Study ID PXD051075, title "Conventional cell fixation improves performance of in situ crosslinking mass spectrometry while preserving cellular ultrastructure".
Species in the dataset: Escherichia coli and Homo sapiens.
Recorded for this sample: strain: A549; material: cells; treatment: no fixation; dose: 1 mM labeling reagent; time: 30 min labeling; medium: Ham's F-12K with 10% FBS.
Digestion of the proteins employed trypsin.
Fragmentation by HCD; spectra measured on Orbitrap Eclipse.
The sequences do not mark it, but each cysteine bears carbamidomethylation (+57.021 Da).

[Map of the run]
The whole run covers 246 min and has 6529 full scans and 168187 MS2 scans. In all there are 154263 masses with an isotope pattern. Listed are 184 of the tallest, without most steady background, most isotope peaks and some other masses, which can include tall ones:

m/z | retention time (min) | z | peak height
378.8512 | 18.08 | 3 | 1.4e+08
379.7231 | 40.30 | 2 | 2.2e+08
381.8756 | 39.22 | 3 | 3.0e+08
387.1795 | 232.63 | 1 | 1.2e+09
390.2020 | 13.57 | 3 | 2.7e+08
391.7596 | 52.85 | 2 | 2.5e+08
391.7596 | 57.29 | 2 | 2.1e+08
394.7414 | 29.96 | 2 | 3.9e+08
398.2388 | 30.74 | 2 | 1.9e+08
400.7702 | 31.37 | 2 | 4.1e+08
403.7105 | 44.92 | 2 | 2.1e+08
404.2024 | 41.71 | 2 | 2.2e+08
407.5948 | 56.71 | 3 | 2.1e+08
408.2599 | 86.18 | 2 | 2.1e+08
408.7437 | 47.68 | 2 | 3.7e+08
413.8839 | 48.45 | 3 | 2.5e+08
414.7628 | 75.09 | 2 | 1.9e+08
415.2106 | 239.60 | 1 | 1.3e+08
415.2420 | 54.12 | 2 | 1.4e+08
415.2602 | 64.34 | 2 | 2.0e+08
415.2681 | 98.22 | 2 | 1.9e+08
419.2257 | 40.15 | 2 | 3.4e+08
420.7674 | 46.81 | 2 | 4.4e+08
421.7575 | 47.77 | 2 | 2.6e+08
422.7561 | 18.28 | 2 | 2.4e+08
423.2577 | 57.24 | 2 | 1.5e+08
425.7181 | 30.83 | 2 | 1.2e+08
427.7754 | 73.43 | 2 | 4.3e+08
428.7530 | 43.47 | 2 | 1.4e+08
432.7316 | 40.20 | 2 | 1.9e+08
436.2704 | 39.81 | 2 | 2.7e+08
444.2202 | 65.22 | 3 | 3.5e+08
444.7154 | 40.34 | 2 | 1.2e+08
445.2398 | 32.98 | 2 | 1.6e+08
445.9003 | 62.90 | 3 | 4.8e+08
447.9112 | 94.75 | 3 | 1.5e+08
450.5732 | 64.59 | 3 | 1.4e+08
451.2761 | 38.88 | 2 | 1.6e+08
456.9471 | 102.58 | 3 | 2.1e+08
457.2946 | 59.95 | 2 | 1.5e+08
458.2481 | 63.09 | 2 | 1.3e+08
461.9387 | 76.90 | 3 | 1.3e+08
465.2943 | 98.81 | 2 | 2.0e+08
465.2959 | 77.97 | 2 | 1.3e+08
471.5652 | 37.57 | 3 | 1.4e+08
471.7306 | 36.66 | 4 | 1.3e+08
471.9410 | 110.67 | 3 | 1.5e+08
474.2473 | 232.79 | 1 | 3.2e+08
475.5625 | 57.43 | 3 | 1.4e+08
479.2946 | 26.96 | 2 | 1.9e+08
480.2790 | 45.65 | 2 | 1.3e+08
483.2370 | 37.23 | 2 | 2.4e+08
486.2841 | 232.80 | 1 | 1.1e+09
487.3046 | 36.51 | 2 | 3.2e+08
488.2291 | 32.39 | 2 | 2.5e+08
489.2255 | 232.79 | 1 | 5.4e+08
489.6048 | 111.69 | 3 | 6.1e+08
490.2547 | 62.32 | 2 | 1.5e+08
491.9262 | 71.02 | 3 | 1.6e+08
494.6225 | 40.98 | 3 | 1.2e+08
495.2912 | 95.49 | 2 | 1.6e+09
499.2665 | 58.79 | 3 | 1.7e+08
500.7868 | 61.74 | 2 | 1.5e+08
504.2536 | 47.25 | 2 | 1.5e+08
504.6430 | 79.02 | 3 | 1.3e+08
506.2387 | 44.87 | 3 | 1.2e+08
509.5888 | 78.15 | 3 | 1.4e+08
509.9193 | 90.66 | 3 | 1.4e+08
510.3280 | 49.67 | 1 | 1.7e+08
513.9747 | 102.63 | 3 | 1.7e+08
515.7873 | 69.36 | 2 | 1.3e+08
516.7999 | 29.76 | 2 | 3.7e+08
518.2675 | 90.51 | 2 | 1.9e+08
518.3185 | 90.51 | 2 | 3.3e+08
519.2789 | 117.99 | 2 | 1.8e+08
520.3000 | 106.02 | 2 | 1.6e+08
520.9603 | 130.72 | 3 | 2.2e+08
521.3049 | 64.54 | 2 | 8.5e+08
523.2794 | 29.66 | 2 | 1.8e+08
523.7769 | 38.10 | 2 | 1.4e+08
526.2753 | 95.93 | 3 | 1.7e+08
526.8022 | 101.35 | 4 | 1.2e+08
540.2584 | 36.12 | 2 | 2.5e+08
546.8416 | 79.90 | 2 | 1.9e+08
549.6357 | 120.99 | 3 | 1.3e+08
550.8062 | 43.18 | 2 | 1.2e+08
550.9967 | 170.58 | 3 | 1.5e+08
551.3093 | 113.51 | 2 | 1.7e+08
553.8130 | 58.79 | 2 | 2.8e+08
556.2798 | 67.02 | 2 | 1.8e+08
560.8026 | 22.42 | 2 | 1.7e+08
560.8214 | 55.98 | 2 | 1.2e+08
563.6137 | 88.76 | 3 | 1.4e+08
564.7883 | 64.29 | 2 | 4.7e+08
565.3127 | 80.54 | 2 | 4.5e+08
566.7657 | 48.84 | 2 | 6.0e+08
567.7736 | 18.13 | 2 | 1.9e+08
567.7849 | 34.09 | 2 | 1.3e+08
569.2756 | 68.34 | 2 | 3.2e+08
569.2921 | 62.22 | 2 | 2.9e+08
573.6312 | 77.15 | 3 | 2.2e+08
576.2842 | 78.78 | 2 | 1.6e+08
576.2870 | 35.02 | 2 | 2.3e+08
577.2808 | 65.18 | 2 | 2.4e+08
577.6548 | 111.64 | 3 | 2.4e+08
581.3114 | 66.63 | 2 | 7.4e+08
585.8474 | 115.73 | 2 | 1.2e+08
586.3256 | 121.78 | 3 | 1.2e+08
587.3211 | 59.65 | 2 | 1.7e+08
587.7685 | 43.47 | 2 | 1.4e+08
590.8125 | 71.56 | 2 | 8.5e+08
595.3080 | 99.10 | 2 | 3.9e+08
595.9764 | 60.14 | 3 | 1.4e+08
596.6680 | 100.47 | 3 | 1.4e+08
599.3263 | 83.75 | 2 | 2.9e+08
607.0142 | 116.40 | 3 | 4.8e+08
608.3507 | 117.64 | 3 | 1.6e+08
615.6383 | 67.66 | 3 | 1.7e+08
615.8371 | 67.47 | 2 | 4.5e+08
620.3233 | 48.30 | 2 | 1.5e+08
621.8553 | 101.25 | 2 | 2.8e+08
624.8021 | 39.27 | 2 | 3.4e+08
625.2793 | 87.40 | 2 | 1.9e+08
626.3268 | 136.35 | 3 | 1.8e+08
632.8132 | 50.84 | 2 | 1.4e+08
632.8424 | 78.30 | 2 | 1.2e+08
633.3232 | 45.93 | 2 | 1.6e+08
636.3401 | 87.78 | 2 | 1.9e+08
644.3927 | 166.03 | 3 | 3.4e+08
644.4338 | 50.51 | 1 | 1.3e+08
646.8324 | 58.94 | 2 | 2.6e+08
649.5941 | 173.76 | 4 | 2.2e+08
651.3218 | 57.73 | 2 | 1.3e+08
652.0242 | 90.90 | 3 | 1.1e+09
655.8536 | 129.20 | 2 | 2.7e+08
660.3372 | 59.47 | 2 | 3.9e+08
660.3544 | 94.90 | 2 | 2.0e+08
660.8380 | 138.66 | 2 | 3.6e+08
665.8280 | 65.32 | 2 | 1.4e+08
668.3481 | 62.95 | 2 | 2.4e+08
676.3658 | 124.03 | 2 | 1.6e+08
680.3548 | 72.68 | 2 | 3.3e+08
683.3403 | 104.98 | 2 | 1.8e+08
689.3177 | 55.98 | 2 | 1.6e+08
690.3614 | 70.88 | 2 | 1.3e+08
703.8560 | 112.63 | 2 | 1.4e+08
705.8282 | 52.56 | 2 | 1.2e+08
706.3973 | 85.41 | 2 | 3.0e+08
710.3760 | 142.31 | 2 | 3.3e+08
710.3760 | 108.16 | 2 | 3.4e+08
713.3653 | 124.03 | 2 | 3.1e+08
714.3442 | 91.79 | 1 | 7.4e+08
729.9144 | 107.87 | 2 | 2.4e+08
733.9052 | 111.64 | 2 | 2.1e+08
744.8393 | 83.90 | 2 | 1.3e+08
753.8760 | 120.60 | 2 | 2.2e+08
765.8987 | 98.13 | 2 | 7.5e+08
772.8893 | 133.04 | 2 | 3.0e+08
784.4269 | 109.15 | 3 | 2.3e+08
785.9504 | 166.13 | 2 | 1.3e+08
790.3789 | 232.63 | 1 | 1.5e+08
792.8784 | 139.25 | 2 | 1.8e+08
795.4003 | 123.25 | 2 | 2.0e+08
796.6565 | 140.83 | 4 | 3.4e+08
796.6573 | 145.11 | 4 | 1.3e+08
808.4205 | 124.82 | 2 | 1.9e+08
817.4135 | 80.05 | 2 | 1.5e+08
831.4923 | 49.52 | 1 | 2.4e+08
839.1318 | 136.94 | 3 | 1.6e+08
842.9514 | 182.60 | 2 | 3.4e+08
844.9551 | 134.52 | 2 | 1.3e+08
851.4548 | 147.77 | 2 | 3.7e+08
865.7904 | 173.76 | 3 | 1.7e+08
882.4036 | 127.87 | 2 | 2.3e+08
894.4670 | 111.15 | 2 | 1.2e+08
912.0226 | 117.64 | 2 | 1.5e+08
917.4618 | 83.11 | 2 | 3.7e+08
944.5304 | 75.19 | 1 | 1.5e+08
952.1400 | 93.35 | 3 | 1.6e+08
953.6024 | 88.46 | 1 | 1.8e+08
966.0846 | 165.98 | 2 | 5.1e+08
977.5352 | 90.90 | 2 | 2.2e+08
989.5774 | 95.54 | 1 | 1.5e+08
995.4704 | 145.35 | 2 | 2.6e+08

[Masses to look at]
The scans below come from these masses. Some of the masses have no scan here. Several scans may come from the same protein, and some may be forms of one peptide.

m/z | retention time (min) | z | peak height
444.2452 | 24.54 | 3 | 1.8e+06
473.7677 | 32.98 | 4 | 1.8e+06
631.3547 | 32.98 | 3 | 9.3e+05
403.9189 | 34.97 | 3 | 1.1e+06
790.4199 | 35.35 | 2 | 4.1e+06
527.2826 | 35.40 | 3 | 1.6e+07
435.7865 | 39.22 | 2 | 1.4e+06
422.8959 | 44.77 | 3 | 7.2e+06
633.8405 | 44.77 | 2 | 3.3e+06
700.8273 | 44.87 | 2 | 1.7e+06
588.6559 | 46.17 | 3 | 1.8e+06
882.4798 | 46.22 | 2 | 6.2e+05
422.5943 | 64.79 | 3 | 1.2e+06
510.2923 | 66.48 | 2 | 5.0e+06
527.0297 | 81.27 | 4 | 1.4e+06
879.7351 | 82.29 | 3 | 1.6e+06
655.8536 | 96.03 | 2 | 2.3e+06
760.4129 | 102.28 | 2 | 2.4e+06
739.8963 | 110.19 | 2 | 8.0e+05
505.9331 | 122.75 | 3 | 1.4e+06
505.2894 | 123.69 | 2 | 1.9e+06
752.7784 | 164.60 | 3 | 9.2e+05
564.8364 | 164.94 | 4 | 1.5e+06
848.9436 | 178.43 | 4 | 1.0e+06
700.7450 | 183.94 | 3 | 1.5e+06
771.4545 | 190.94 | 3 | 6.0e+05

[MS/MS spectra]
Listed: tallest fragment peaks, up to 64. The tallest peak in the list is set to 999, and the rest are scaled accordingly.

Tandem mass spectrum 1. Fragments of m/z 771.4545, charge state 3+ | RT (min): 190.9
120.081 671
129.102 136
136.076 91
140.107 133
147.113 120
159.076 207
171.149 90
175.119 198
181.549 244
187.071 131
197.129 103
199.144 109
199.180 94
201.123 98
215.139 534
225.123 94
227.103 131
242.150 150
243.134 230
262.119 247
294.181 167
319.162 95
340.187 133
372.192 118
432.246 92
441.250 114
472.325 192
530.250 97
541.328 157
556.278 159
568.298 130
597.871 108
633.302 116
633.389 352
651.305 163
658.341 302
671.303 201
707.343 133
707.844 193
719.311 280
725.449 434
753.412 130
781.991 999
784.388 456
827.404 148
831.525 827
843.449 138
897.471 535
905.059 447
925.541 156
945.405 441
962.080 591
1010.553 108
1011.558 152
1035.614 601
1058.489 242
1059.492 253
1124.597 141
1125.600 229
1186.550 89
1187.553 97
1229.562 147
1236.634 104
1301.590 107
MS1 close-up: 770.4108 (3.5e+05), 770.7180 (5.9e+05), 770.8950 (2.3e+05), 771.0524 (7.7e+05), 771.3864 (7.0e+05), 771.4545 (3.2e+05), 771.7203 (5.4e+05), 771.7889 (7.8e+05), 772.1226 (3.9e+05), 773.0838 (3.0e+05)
Suggested sequence: EIFNFVLK(+56.03)AIRPQIDLK(+56.03)R - highly likely
Fragment assignments:
y12^2	781.991
y13^2	831.525
imm(F)	120.081
y16^2	1035.614
y15^2	962.080
a2	215.139
y14^2	905.059
y11^2	725.449
y10^2	633.389
int(FN)	262.119
b2	243.134
y1	175.119
y3	472.325
y4^2	294.181
y8^2	541.328
y7	925.541
int(QI)	242.150
b3-H2O	372.192
b5-H2O	633.302
y9^2	597.871
b2-H2O	225.123

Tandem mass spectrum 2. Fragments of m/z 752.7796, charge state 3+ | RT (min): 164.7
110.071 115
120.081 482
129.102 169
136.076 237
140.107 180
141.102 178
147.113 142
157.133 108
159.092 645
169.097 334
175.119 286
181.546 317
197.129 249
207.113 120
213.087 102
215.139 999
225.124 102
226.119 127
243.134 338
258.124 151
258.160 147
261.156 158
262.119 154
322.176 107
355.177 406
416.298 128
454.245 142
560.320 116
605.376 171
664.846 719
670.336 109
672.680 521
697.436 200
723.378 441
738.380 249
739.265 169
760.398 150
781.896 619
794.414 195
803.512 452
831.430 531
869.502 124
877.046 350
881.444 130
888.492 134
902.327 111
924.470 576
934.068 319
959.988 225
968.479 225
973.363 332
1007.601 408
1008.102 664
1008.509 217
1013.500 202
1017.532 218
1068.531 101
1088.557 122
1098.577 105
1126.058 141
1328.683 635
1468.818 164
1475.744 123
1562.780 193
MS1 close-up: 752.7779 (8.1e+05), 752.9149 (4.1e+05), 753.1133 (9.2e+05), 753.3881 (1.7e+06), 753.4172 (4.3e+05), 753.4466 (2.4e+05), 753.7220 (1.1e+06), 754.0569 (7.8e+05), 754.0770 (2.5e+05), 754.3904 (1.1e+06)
Suggested sequence: EIFNFVLK(+56.03)AIRPQIDLKR - about even
Fragment assignments:
a2	215.139
y16^2 iso1	1008.102
imm(F)	120.081
y13^2	803.512
y16^2	1007.601
y14^2	877.046
b2	243.134
y15^2	934.068
y1	175.119
y11^2	697.436
y10^2	605.376
y3	416.298
b2-H2O	225.124

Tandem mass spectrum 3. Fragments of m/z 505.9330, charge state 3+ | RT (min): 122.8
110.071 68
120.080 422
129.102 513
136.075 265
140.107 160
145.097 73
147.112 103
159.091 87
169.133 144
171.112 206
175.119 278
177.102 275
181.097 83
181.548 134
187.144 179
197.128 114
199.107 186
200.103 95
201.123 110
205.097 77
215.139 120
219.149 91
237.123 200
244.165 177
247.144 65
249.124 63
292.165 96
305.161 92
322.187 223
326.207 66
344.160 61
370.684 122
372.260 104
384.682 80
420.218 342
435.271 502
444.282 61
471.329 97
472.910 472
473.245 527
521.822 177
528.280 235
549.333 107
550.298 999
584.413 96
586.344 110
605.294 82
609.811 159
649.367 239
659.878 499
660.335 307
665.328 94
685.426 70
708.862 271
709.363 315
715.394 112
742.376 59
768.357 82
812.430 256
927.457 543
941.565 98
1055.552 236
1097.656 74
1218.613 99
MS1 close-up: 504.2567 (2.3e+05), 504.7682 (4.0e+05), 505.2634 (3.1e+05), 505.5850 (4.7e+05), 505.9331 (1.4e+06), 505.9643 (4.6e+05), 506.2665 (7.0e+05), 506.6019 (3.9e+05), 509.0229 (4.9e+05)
Suggested sequence: VPTYKDYVDLFR - almost certain
Fragment assignments:
y4	550.298
y7	927.457
y11^3 iso1	473.245
y3	435.271
y11^3	472.910
imm(F)	120.080
y11^2 iso1	709.363
y10^2	660.335
y1	175.119
y11^2	708.862
imm(Y)	136.075
y6	812.430
y5	649.367
y8	1055.552
y8^2	528.280
y2	322.187
int(PT-CO)	171.112
int(PT)	199.107
y9^2	609.811
a2	169.133
b2	197.128
y9	1218.613
int(YK)	292.165
y2-NH3	305.161
int(PT-H2O)	181.097
int(PTYKD)	605.294
int(PTYKDY)	768.357

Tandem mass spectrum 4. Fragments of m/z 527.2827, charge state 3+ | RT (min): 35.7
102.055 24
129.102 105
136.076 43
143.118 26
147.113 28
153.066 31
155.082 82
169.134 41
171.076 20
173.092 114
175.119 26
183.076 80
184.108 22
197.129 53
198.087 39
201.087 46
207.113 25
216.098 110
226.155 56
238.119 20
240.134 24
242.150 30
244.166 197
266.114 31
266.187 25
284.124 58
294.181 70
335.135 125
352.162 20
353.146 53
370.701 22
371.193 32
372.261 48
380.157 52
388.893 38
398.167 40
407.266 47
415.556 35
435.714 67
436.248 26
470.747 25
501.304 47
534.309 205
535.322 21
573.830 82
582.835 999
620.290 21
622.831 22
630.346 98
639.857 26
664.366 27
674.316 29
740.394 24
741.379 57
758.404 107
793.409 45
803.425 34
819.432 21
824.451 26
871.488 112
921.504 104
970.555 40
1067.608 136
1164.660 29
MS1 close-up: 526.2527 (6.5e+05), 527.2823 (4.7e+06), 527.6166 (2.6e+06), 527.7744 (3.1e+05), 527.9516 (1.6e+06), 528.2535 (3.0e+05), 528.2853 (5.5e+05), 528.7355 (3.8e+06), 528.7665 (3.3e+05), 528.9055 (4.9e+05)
Suggested sequence: EATNPPVIQEEKPK - almost certain
Fragment assignments:
y10^2	582.835
y9^2	534.309
y2	244.166
y9	1067.608
a2	173.092
y7	871.488
int(TN)	216.098
y6	758.404
y1-H2O	129.102
y5	630.346
y10-H2O^2	573.830
b2-H2O	183.076
int(PPV)	294.181
b3-H2O	284.124
y6-NH3	741.379
y2-H2O	226.155
int(PV)	197.129
y3	372.261
int(PPVI)	407.266
y4	501.304
b2	201.087
int(PV-CO)	169.134
y8	970.555
b4-H2O	398.167
int(TN-H2O)	198.087
y6-NH3^2	371.193
y4-H2O^2	242.150
y10	1164.660
y1	147.113
int(PPVIQE)	664.366
y7^2	436.248
y11^2	639.857
y6-H2O	740.394
a1	102.055
y6-H2O^2	370.701
int(PPVIQ)	535.322

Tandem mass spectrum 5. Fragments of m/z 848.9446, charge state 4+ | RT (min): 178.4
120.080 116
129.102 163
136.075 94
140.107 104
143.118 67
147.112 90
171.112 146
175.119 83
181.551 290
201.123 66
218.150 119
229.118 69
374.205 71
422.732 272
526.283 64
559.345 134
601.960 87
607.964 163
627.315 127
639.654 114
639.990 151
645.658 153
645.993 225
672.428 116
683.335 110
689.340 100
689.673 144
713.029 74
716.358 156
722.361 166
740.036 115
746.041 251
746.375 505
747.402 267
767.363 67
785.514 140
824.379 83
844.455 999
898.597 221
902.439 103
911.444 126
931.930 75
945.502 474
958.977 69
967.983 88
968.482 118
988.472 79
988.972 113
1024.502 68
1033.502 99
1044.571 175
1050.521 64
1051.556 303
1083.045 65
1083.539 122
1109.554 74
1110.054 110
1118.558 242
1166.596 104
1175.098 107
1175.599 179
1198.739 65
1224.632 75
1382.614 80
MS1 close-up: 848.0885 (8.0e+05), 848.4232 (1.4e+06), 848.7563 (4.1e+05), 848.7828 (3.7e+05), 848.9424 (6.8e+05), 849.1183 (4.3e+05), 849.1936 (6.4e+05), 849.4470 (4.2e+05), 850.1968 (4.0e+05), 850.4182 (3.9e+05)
Suggested sequence: ELKDDLKGDLSGHFEHLMVALVTPPAVFDAK - highly likely
Fragment assignments:
y8	844.455
b20^3 iso1	746.375
y9	945.502
y8^2	422.732
y7	747.402
b20^3	746.041
b20^2	1118.558
b17^3 iso1	645.993
b21^2 iso1	1175.599
y10	1044.571
b19^3	722.361
y1-H2O	129.102
b16^3	607.964
b17^3	645.658
int(VA)	171.112
b18^3 iso1	689.673
int(PPAVFD)	627.315
b16^2	911.444
b19^2 iso1	1083.539
y2	218.150
b17^2 iso1	968.482
imm(F)	120.080
b20-H2O^2 iso1	1110.054
b21^2	1175.098
b16-H2O^2	902.439
b18^3	689.340
b18^2	1033.502
y1	147.112
b17^2	967.983
b22^2	1224.632
b20-H2O^2	1109.554
y7^2	374.205
int(DL)	229.118
b17-H2O^2	958.977
b18-H2O^2	1024.502
int(VA-CO)	143.118
y2-NH3	201.123
b19^2	1083.045

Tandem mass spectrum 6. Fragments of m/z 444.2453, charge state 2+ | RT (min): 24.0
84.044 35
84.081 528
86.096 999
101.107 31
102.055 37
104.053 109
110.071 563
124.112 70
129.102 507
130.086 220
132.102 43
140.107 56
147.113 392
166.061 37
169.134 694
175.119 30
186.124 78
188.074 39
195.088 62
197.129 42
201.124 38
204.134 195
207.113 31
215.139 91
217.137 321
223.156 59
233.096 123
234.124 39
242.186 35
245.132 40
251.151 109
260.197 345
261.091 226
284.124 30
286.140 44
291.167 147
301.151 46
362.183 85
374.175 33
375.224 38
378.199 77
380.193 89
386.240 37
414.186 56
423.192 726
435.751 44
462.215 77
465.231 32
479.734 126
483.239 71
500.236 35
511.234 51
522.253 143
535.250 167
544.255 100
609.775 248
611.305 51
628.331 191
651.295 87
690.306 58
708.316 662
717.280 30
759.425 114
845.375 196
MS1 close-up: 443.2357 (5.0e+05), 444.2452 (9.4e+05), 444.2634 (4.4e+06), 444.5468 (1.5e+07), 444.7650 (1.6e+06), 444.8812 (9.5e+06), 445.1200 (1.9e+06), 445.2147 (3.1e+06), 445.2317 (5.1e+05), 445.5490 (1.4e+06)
Suggested sequence: not identified

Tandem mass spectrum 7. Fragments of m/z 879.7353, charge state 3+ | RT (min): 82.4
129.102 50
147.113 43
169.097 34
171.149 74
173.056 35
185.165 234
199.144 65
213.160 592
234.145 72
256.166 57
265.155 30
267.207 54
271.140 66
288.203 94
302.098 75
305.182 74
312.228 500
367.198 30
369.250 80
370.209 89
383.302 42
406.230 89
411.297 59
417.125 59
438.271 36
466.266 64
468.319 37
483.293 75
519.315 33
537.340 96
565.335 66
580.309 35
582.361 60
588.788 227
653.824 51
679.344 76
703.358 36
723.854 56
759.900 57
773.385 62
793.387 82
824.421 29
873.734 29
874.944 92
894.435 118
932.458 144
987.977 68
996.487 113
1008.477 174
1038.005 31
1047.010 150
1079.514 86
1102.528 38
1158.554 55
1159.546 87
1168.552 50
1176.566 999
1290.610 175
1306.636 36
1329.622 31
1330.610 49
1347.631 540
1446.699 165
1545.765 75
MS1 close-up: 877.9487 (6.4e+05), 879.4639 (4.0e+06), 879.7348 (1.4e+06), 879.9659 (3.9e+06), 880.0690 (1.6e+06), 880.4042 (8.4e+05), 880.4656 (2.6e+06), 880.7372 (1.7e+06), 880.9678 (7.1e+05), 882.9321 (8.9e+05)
Suggested sequence: DGEDQTQDTELVETRPAGDGTFQK - almost certain
Fragment assignments:
y19^2	1047.010
y17^2	932.458
y18^2	996.487
y16^2	874.944
y21-H2O^2	1159.546
b3	302.098
y18-NH3^2	987.977
b4	417.125
y14^2	759.900
y12^2	653.824
y1-H2O	129.102
y21^2	1168.552
y1	147.113
y20-NH3^2	1102.528
y12	1306.636
y13^2	703.358
y5	580.309
b2	173.056
y19-H2O^2	1038.005
y15^2	824.421
precursor-H2O^3	873.734
Likely interfering peptide: VIVVGNPANTNCLTASK, charge 2, m/z 879.46; its peaks: b2 213.160, y2 234.145, y3 305.182, b3 312.228, y4 406.230, b4 411.297, b5 468.319, y5 519.315, b6 582.361, y6 679.344, y7 793.387, y8 894.435, y9 1008.477, y10 1079.514, y11 1176.566, y12 1290.610, y13 1347.631, y14 1446.699, y15 1545.765

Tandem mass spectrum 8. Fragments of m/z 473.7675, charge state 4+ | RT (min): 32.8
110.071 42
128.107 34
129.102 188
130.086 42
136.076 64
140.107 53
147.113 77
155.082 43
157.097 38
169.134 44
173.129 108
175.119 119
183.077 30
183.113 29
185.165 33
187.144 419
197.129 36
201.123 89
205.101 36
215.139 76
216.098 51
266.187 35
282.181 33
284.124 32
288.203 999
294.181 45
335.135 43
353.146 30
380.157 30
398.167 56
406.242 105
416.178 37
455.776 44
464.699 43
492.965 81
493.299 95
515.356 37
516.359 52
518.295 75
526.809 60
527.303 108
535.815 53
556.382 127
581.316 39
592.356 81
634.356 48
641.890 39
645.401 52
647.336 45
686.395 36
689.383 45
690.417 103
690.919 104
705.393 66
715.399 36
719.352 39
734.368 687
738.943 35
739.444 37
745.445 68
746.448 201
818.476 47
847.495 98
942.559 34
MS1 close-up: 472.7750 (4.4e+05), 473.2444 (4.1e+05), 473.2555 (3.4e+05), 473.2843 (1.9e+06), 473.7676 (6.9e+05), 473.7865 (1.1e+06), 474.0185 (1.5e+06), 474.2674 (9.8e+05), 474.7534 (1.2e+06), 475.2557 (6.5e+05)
Suggested sequence: EATNPPVIQEEKPK(+56.03)KK - about even or EATNPPVIQEEKPKK(+56.03)K - about even
Fragment assignments (top candidate):
y1-H2O	129.102
y4	556.382
y8-NH3^2	527.303
y11^2 iso1	690.919
y11^2	690.417
y12^3 iso1	493.299
y9^2	592.356
y12^3	492.965
y1	147.113
y8-H2O^2	526.809
b4-H2O	398.167
y8^2	535.815
y1-NH3	130.086
y10^2	641.890
y12^2 iso1	739.444
b4	416.178
y12^2	738.943
y7	942.559
b3-H2O	284.124
b2-H2O	183.077

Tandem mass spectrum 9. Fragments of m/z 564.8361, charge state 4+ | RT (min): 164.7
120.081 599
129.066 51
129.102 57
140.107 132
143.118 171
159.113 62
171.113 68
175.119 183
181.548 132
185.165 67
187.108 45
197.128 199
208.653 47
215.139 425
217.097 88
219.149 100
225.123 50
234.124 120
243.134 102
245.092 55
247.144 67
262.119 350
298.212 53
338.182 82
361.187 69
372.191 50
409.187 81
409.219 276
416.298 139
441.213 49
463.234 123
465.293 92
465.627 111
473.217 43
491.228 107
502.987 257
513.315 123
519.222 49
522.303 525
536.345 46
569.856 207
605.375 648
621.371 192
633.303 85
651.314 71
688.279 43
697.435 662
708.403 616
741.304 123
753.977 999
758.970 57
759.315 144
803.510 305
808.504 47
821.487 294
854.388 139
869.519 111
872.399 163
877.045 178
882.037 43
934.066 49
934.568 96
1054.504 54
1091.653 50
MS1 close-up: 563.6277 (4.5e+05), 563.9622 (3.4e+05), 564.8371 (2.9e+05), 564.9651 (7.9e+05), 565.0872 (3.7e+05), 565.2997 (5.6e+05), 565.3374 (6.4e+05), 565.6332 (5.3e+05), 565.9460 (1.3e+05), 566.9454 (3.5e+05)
Relative to scan 1, this peptide measures about 56.03 Da lighter. Shared peaks include that scan's b2 and y1. Shifted by that mass, divided by the ion's charge: scan 1's y3 to 416.298, y7 to 869.519, y8^2 to 513.315, y9^2 to 569.856, y10^2 to 605.375.
Suggested sequence: EIFNFVLK(+56.03)AIRPQIDLKR - highly likely
Fragment assignments:
y12^2	753.977
y11^2	697.435
y10^2	605.375
imm(F)	120.081
a2	215.139
int(FN)	262.119
y13^2	803.510
y12^3	502.987
y9^2	569.856
y1	175.119
y14^2	877.045
y3	416.298
y8^2	513.315
int(FN-CO)	234.124
y7	869.519
y11^3 iso1	465.627
b2	243.134
int(FV-CO)	219.149
y15^2 iso1	934.568
y11^3	465.293
b5-H2O	633.303
int(FNF)	409.187
b5	651.314
int(NFV)	361.187
int(FV)	247.144
int(LK(+56.03))	298.212
b2-H2O	225.123
b3-H2O	372.191
y15^2	934.066
y3^2	208.653

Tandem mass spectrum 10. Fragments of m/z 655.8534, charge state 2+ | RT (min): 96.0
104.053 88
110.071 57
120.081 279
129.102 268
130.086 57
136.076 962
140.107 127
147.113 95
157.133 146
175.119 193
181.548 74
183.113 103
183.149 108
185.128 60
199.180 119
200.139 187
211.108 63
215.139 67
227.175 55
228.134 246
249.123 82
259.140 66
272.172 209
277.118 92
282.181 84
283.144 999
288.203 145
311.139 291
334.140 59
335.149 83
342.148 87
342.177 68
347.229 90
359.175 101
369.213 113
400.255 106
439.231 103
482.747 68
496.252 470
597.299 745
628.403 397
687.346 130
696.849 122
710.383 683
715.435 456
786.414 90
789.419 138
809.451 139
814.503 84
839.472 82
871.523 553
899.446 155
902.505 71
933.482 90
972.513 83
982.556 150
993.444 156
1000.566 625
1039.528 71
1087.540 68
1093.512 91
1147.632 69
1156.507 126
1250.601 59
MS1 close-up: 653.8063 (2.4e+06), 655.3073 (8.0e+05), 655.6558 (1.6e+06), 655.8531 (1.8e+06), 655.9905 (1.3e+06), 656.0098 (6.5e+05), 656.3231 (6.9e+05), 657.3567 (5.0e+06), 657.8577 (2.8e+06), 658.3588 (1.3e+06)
Suggested sequence: YFEGVSPK(+56.03)SLK - highly likely
Fragment assignments:
a2	283.144
imm(Y)	136.076
y9	1000.566
y8	871.523
y6	715.435
y5	628.403
b2	311.139
imm(F)	120.081
y1-H2O	129.102
y9-H2O	982.556
int(SPK(+56.03))	369.213
y1	147.113
int(FE)	277.118
y3	347.229
y7	814.503
int(PK(+56.03))	282.181
int(FE-CO)	249.123
y10	1147.632
b8^2	482.747
int(FEG)	334.140
y1-NH3	130.086

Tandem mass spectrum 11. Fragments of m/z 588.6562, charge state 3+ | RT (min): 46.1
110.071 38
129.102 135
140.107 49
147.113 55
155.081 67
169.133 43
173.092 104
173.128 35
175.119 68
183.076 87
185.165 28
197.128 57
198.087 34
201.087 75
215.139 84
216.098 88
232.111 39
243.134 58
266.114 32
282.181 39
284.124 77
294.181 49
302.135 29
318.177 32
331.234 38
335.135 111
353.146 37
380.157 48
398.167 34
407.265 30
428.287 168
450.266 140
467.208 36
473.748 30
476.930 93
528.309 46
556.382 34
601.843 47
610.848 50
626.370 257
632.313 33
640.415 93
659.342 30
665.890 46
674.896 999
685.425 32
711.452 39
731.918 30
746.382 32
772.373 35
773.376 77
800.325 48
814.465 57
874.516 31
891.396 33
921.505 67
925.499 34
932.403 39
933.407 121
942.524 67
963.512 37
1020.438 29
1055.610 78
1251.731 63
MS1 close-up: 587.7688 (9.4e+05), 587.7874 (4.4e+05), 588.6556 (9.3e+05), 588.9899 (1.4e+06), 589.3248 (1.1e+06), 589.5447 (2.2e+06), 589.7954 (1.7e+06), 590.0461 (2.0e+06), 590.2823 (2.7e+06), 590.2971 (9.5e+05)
Compared with scan 4, the neutral mass is about 184.12 Da heavier. Recurring here: that scan's b2 and y1. Shifted by that mass: that scan's y2 to 428.287 (y3 here), y3 to 556.382 (y4 here), y4 to 685.425 (y5 here), y5 to 814.465 (y6 here), y6 to 942.524 (y7 here).
Suggested sequence: EATNPPVIQEEKPK(+56.03)K - highly likely
Fragment assignments:
y11^2	674.896
y10^2	626.370
y3	428.287
y1-H2O	129.102
a2	173.092
int(TN)	216.098
b2-H2O	183.076
y8	1055.610
b3-H2O	284.124
b2	201.087
y7	942.524
y10	1251.731
y6	814.465
int(PV)	197.128
y1	147.113
int(PPV)	294.181
y11-H2O^2	665.890
y8^2	528.309
int(PV-CO)	169.133
int(PK(+56.03))	282.181
y2	331.234
b4-H2O	398.167
y4	556.382
y7-NH3	925.499
int(TN-H2O)	198.087
y5	685.425
int(PPVI)	407.265
y12^2	731.918
b3	302.135

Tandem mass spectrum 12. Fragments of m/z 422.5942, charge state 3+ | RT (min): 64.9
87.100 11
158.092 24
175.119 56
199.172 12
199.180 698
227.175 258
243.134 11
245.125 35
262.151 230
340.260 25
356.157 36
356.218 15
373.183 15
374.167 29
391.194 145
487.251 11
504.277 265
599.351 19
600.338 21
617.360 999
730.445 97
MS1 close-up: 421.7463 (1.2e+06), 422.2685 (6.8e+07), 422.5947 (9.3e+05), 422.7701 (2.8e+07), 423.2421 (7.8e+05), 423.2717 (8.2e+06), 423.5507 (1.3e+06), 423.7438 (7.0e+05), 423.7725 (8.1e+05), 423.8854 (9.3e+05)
Suggested sequence: AIRPQIDLK(+56.03)R - less likely
Fragment assignments:
y1	175.119
y1-NH3	158.092

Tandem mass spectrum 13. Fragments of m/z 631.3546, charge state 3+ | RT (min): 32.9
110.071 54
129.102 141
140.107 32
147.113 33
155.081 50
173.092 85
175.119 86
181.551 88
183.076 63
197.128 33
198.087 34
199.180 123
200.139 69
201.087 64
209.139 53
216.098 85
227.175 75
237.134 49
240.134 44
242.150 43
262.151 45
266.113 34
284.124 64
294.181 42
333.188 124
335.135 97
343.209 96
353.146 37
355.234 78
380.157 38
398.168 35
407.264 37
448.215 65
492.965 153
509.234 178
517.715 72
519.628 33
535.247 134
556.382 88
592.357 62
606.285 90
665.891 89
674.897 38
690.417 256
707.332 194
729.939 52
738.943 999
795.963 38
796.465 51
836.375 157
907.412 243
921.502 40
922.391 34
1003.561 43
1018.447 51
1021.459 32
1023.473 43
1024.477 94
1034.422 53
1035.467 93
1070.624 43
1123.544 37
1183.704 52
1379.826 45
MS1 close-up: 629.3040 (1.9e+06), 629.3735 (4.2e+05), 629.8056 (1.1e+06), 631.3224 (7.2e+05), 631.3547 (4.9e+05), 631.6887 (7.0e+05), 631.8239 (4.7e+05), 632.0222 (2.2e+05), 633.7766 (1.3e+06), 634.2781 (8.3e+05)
Suggested sequence: EATNPPVIQEEKPK(+56.03)KK - about even or EATNPPVIQEEKPKK(+56.03)K - about even
Fragment assignments (top candidate):
y12^2	738.943
y11^2	690.417
y1-H2O	129.102
y4	556.382
a2	173.092
b3-H2O	284.124
b2	201.087
b2-H2O	183.076
y9^2	592.357
y9	1183.704
y12-H2O^2	729.939
y13^2 iso1	796.465
y11	1379.826
y8	1070.624
int(PPV)	294.181
y13^2	795.963
y6^2	407.264
b4-H2O	398.168
y1	147.113

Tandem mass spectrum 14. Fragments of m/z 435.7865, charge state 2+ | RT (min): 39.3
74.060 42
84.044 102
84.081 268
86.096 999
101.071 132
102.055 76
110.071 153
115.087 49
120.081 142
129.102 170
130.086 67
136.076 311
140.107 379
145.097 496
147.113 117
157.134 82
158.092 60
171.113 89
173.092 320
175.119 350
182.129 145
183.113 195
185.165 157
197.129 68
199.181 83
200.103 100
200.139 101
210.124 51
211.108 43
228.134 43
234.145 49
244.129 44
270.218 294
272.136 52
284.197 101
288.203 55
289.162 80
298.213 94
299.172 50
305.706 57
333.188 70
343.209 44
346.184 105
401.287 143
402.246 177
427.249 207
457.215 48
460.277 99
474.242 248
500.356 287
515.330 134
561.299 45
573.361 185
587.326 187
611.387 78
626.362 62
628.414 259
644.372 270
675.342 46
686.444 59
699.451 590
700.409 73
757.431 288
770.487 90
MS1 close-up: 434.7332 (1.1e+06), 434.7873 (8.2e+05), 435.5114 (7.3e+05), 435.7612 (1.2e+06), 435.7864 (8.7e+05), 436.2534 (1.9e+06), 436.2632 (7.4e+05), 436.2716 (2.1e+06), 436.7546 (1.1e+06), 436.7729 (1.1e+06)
Suggested sequence: K(+56.03)LIEALK - more likely than not
Fragment assignments:
imm(L/I)	86.096
a2	270.218
imm(K-NH3)	84.081
y5	573.361
y1-H2O	129.102
y1	147.113
imm(E-H2O)	84.044
y4	460.277
b2	298.213
a1	157.134
imm(E)	102.055
y1-NH3	130.086
y6	686.444

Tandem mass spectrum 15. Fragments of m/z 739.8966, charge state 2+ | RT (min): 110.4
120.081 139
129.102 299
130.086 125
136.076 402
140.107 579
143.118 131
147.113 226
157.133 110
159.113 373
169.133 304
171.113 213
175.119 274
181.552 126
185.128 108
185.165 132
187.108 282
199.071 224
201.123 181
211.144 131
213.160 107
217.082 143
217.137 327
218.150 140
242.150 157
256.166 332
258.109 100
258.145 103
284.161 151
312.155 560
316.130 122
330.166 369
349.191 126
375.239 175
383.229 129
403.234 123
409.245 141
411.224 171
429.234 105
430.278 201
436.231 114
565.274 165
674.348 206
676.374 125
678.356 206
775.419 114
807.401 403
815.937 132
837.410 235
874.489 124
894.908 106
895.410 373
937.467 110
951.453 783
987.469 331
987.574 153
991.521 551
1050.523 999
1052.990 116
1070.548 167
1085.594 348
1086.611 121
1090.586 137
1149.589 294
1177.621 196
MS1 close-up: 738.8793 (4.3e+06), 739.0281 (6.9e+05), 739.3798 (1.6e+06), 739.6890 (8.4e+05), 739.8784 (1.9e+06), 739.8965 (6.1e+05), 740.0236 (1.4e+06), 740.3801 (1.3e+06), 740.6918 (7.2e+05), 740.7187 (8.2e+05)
Suggested sequence: ISTSVK(+56.03)ELENFR - highly likely
Fragment assignments:
y7	991.521
y6	807.401
y1	175.119
y11-H2O^2	674.348
y5	678.356
y9	1177.621
b2	201.123
y4	565.274
b3-H2O	284.161
imm(F)	120.081
y8	1090.586
y3	436.231

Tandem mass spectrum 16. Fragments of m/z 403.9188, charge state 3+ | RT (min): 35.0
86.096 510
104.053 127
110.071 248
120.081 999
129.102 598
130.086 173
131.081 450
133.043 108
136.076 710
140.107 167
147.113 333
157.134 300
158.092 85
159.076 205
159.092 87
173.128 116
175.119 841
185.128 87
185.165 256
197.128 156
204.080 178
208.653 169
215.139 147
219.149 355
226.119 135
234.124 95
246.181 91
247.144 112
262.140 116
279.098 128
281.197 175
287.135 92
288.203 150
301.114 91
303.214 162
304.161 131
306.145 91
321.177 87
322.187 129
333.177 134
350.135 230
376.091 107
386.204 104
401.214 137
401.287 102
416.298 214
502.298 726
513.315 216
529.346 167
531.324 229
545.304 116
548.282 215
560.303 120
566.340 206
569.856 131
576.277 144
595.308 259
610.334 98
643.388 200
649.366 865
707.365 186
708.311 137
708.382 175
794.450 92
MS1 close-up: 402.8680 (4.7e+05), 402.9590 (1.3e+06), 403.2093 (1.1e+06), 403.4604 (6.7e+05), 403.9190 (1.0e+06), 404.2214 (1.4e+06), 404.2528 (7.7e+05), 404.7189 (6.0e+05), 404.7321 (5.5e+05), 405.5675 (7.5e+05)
Against scan 9, this peptide measures about 1046.58 Da lighter. The peaks in common include that scan's y1, y3, y3^2, y8^2 and y9^2.
Suggested sequence: AIRPQIDLKR - almost certain
Fragment assignments:
y1	175.119
imm(L/I)	86.096
a2	157.134
y4	531.324
y8^2	513.315
y3	416.298
b5	566.340
y3^2	208.653
y2	303.214
y9^2	569.856
b7	794.450
b2	185.128
y1-NH3	158.092

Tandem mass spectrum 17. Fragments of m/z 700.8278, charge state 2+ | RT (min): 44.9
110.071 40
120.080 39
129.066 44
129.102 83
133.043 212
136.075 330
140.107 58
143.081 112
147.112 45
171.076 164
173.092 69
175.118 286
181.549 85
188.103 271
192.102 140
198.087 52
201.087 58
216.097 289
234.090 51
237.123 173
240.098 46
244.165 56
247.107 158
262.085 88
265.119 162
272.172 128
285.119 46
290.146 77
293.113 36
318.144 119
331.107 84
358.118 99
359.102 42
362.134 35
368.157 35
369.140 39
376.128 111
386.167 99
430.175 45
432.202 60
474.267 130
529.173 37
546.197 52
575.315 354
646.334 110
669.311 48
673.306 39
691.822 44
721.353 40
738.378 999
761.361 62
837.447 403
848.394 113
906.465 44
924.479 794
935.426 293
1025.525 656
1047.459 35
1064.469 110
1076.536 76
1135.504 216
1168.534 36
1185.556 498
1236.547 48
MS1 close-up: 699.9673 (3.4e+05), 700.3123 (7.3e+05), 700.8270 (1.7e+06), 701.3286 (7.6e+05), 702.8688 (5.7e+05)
Suggested sequence: NTCTSVYTK(+56.03)DR - highly likely
Fragment assignments:
y5	738.378
y7	924.479
y8	1025.525
y9	1185.556
y6	837.447
y4	575.315
imm(Y)	136.075
b2	216.097
y1	175.118
a2	188.103
imm(C(cam))	133.043
int(YT-CO)	237.123
int(YT)	265.119
int(YT-H2O)	247.107
y3	474.267
b3	376.128
b3-H2O	358.118
int(TC)	262.085
y2	290.146
b5-H2O	546.197
b2-H2O	198.087
int(TC-CO)	234.090
precursor-H2O^2	691.822
y7-H2O	906.465
b3-NH3	359.102
y5-NH3	721.353
y9-NH3	1168.534

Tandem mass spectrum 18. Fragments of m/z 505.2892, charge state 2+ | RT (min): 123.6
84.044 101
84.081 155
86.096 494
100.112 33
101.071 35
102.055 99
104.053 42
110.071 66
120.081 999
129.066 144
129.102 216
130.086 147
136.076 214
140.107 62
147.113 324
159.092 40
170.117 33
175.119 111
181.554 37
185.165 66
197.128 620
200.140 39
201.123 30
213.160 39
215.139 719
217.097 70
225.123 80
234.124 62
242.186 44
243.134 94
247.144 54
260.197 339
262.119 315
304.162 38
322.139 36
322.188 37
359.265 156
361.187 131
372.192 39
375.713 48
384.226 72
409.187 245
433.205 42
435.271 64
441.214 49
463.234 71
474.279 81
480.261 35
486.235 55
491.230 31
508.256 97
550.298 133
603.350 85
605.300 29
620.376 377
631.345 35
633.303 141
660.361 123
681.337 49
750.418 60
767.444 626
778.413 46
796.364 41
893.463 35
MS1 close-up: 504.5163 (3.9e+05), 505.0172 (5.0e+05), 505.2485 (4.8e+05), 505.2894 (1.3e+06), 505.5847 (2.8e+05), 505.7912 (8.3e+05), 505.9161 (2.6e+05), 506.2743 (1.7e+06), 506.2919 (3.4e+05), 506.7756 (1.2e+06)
Suggested sequence: EIFNFVLK - almost certain
Fragment assignments:
imm(F)	120.081
a2	215.139
y6	767.444
imm(L/I)	86.096
y5	620.376
y2	260.197
y1	147.113
int(FN)	262.119
int(FNF)	409.187
y1-H2O	129.102
y3	359.265
imm(K-NH3)	84.081
y1-NH3	130.086
b5-H2O	633.303
int(NFV)	361.187
imm(E-H2O)	84.044
a1	102.055
int(FNFV)	508.256
b2	243.134
y5-NH3	603.350
b2-H2O	225.123
y6^2	384.226
int(VL-CO)	185.165
int(FN-CO)	234.124
y6-NH3	750.418
b4-H2O	486.235
int(FV)	247.144
y6-NH3^2	375.713
y2-H2O	242.186
b3-H2O	372.192
int(VL)	213.160

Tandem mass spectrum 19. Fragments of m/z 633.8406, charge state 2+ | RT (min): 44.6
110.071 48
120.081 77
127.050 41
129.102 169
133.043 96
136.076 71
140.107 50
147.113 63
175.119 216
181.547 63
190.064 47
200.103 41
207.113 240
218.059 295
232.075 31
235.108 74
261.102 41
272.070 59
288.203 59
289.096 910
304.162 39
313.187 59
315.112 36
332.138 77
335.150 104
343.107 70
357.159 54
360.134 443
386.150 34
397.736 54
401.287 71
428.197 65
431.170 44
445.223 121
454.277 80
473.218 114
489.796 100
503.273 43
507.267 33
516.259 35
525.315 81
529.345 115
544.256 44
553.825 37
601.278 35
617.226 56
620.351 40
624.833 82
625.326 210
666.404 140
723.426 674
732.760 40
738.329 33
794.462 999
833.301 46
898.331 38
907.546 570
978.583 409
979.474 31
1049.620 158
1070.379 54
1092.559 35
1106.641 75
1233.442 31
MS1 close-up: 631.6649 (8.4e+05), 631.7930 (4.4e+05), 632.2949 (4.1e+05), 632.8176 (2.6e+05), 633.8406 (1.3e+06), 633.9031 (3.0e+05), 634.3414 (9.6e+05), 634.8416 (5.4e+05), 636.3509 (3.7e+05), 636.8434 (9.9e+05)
Suggested sequence: CGAALAGHQLIR - almost certain
Fragment assignments:
y7	794.462
b3	289.096
y6	723.426
y8	907.546
b4	360.134
y9	978.583
b2	218.059
y1	175.119
precursor-NH3^2	625.326
y10	1049.620
y5	666.404
a5	445.223
y4	529.345
b5	473.218
y9^2	489.796
a1	133.043
precursor-H2O^2	624.833
y10^2	525.315
y8^2	454.277
a4	332.138
y11	1106.641
y3	401.287
y2	288.203
int(GAAL)	313.187
y7^2	397.736
imm(H)	110.071
a2	190.064
b6	544.256
int(GAA)	200.103
a3	261.102
y11^2	553.825
a6	516.259
b11	1092.559
b7	601.278
b8	738.329
b10	979.474

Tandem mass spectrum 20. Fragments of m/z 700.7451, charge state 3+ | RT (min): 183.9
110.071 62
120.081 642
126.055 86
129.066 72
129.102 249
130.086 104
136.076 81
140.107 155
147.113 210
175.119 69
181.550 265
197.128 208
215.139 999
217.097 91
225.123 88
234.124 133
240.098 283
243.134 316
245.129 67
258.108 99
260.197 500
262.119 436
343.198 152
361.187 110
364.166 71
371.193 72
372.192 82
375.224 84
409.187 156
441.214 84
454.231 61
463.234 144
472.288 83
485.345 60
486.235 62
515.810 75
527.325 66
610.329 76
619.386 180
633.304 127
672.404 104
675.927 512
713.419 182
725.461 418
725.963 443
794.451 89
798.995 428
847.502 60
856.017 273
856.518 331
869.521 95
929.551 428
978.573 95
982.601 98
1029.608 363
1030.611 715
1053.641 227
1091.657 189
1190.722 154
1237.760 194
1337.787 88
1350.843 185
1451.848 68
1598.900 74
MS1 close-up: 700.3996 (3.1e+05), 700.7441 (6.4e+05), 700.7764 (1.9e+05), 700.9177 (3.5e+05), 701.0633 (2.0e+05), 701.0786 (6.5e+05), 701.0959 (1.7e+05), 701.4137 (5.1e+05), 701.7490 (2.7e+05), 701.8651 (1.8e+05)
Compared with scan 9, this peptide measures about 156.10 Da lighter. Shared peaks include scan 9's b2. Moved by the same mass, divided by the ion's charge: scan 9's y3 to 260.197 (y2 here), y7 to 713.419 (y6 here), y10^2 to 527.325 (y9^2 here), y11^2 to 619.386 (y10^2 here), y12^2 to 675.927 (y11^2 here).
Suggested sequence: EIFNFVLK(+56.03)AIRPQIDLK - highly likely
Fragment assignments:
a2	215.139
imm(F)	120.081
y11^2	675.927
y2	260.197
y12^2 iso1	725.963
int(FN)	262.119
y15^2	929.551
y13^2	798.995
y12^2	725.461
y14^2 iso1	856.518
b2	243.134
y14^2	856.017
y1-H2O	129.102
y9	1053.641
y1	147.113
y10	1237.760
y11	1350.843
y6	713.419
y10^2	619.386
int(FNF)	409.187
int(FN-CO)	234.124
b5-H2O	633.304
int(NFV)	361.187
y1-NH3	130.086
y8	982.601
y7	869.521
b2-H2O	225.123
y3	375.224
b3-H2O	372.192
y9^2	527.325
b4-H2O	486.235
int(PQID)	454.231
y14-NH3^2	847.502

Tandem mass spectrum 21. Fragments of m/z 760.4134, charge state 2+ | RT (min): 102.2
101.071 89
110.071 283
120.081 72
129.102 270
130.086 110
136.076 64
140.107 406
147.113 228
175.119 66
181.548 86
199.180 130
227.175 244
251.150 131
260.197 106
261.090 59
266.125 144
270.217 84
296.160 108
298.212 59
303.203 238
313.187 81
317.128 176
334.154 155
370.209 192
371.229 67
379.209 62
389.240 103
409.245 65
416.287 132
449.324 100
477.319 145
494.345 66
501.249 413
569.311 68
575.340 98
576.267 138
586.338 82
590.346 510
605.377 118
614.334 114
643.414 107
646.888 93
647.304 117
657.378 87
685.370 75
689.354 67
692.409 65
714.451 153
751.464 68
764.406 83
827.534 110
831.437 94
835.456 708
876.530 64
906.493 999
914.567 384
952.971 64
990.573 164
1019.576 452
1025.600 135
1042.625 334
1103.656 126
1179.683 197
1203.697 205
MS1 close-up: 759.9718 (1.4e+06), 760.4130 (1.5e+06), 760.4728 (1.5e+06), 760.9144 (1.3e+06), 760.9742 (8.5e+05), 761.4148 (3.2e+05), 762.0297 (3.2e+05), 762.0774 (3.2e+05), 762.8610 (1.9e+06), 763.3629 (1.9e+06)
Suggested sequence: MGQK(+56.03)IAPYSVEIK - highly likely
Fragment assignments:
y8	906.493
y7	835.456
y9	1019.576
b4	501.249
y1-H2O	129.102
y1	147.113
y10	1203.697
int(GQK(+56.03))	370.209
b3	317.128
int(PYSVE)	576.267
b5	614.334
y1-NH3	130.086
y2	260.197
y3	389.240
y5	575.340
imm(Q)	101.071
y11-H2O^2	657.378
b7-H2O	764.406
a5	586.338
b6	685.370
int(PYSVEI)	689.354
y3-H2O	371.229
imm(Y)	136.076

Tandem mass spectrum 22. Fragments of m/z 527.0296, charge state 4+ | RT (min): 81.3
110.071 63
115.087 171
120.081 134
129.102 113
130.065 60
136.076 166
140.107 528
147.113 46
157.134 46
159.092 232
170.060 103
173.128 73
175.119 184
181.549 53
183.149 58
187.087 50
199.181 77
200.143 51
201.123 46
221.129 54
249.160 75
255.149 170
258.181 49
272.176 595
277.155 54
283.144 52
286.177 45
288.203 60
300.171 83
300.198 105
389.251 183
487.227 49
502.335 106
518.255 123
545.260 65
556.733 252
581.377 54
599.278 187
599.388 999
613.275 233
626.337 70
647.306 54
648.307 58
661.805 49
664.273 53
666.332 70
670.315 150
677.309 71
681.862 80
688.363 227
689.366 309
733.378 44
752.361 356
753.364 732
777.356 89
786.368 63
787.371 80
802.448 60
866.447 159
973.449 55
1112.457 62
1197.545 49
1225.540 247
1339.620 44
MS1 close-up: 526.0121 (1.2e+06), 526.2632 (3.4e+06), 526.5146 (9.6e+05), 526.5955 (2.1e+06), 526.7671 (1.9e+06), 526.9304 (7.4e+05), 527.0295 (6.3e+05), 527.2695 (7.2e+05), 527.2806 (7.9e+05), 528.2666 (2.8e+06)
Suggested sequence: YTCHVQHEGLPK(+56.03)PLTLR - highly likely
Fragment assignments:
y5	599.388
b9^2	556.733
b10	1225.540
b10^2	613.275
y1	175.119
y3	389.251
imm(Y)	136.076
y4	502.335
y5^2	300.198
imm(H)	110.071
b9	1112.457
y2	288.203
y5-H2O	581.377
b11^2	661.805
a10	1197.545

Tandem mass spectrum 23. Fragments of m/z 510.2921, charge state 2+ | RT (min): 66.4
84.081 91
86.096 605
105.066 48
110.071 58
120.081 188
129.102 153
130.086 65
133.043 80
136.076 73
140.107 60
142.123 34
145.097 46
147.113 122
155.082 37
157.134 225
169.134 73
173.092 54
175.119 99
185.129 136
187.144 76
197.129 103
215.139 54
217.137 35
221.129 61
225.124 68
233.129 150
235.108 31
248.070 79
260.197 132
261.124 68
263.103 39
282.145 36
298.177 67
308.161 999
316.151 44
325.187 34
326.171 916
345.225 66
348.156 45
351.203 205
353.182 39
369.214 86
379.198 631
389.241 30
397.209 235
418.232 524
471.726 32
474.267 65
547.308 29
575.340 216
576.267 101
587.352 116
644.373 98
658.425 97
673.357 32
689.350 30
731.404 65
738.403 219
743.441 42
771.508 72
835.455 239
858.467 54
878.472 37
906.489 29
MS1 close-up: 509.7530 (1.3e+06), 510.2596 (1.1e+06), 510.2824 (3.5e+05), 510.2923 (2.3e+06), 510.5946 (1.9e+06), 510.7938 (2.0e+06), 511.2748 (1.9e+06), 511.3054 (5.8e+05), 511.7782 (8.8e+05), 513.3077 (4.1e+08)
Compared with scan 21, the neutral mass is about 500.24 Da lighter. Shared peaks include scan 21's y1, y2, y3, y5, y7 and y8. Moved by the same mass: scan 21's b6 to 185.129 (b2 here).
Suggested sequence: IAPYSVEIK - almost certain
Fragment assignments:
imm(L/I)	86.096
y7^2	418.232
y7	835.455
a2	157.134
y6	738.403
y5	575.340
y1-H2O	129.102
b2	185.129
y2	260.197
y1	147.113
int(PYSVE)	576.267
imm(K-NH3)	84.081
imm(Y)	136.076
y1-NH3	130.086
int(PYS)	348.156
int(SVE)	316.151
int(PYSVEI)	689.350
y3	389.241
y8	906.489

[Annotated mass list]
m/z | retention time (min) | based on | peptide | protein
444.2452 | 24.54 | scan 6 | unknown | -
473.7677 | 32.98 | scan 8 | EATNPPVIQEEKPK(+56.03)KK (site uncertain) | PDIA3
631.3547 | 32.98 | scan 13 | EATNPPVIQEEKPK(+56.03)KK (site uncertain) | PDIA3
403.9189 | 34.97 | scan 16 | AIRPQIDLKR | PRKDC
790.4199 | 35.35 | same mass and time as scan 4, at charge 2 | EATNPPVIQEEKPK | PDIA3
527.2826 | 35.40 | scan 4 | EATNPPVIQEEKPK | PDIA3
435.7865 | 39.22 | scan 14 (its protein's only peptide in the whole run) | K(+56.03)LIEALK (uncertain) | pifC, if the peptide is right (rests on one peptide)
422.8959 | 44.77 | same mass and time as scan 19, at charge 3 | CGAALAGHQLIR | PRKDC
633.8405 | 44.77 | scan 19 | CGAALAGHQLIR | PRKDC
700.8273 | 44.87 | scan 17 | NTCTSVYTK(+56.03)DR | PRKDC
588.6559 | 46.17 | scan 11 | EATNPPVIQEEKPK(+56.03)K | PDIA3
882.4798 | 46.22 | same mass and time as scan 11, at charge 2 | EATNPPVIQEEKPK(+56.03)K | PDIA3
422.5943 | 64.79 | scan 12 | AIRPQIDLK(+56.03)R (only a guess) | PRKDC, if the peptide is right
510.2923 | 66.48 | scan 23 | IAPYSVEIK | PRKDC
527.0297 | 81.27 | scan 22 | YTCHVQHEGLPK(+56.03)PLTLR | HLA-A (or a close relative)
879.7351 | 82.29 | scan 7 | DGEDQTQDTELVETRPAGDGTFQK | HLA-A (or a close relative)
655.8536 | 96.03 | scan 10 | YFEGVSPK(+56.03)SLK | PRKDC
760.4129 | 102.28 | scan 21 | MGQK(+56.03)IAPYSVEIK | PRKDC
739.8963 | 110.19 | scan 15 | ISTSVK(+56.03)ELENFR | ERO1A
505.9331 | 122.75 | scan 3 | VPTYKDYVDLFR | PRKDC
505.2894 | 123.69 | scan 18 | EIFNFVLK | PRKDC
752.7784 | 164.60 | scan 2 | EIFNFVLK(+56.03)AIRPQIDLKR (only a guess) | PRKDC, if the peptide is right
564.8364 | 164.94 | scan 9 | EIFNFVLK(+56.03)AIRPQIDLKR | PRKDC
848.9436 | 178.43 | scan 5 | ELKDDLKGDLSGHFEHLMVALVTPPAVFDAK | ANXA3
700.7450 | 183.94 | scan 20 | EIFNFVLK(+56.03)AIRPQIDLK | PRKDC
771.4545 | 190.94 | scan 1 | EIFNFVLK(+56.03)AIRPQIDLK(+56.03)R | PRKDC

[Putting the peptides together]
- Scans 1, 3, 9, 10, 16, 17, 18, 19, 20, 21 and 23: 10 peptides of DNA-dependent protein kinase catalytic subunit (PRKDC, P78527). These scans cover residues 25-36, 96-119, 247-264, 521-532 and 682-692 of its 4128 residues. Scans 2 and 12 may belong here too.
- Scans 4, 8, 11 and 13: 3 peptides of Protein disulfide-isomerase A3 (PDIA3, P30101). These scans cover residues 483-498 of its 505 residues.
- Scans 7 and 22: 2 peptides of HLA class I histocompatibility antigen, A alpha chain (HLA-A, P04439). These scans cover residues 244-267 and 281-297 of its 365 residues. Each could also come from a close relative.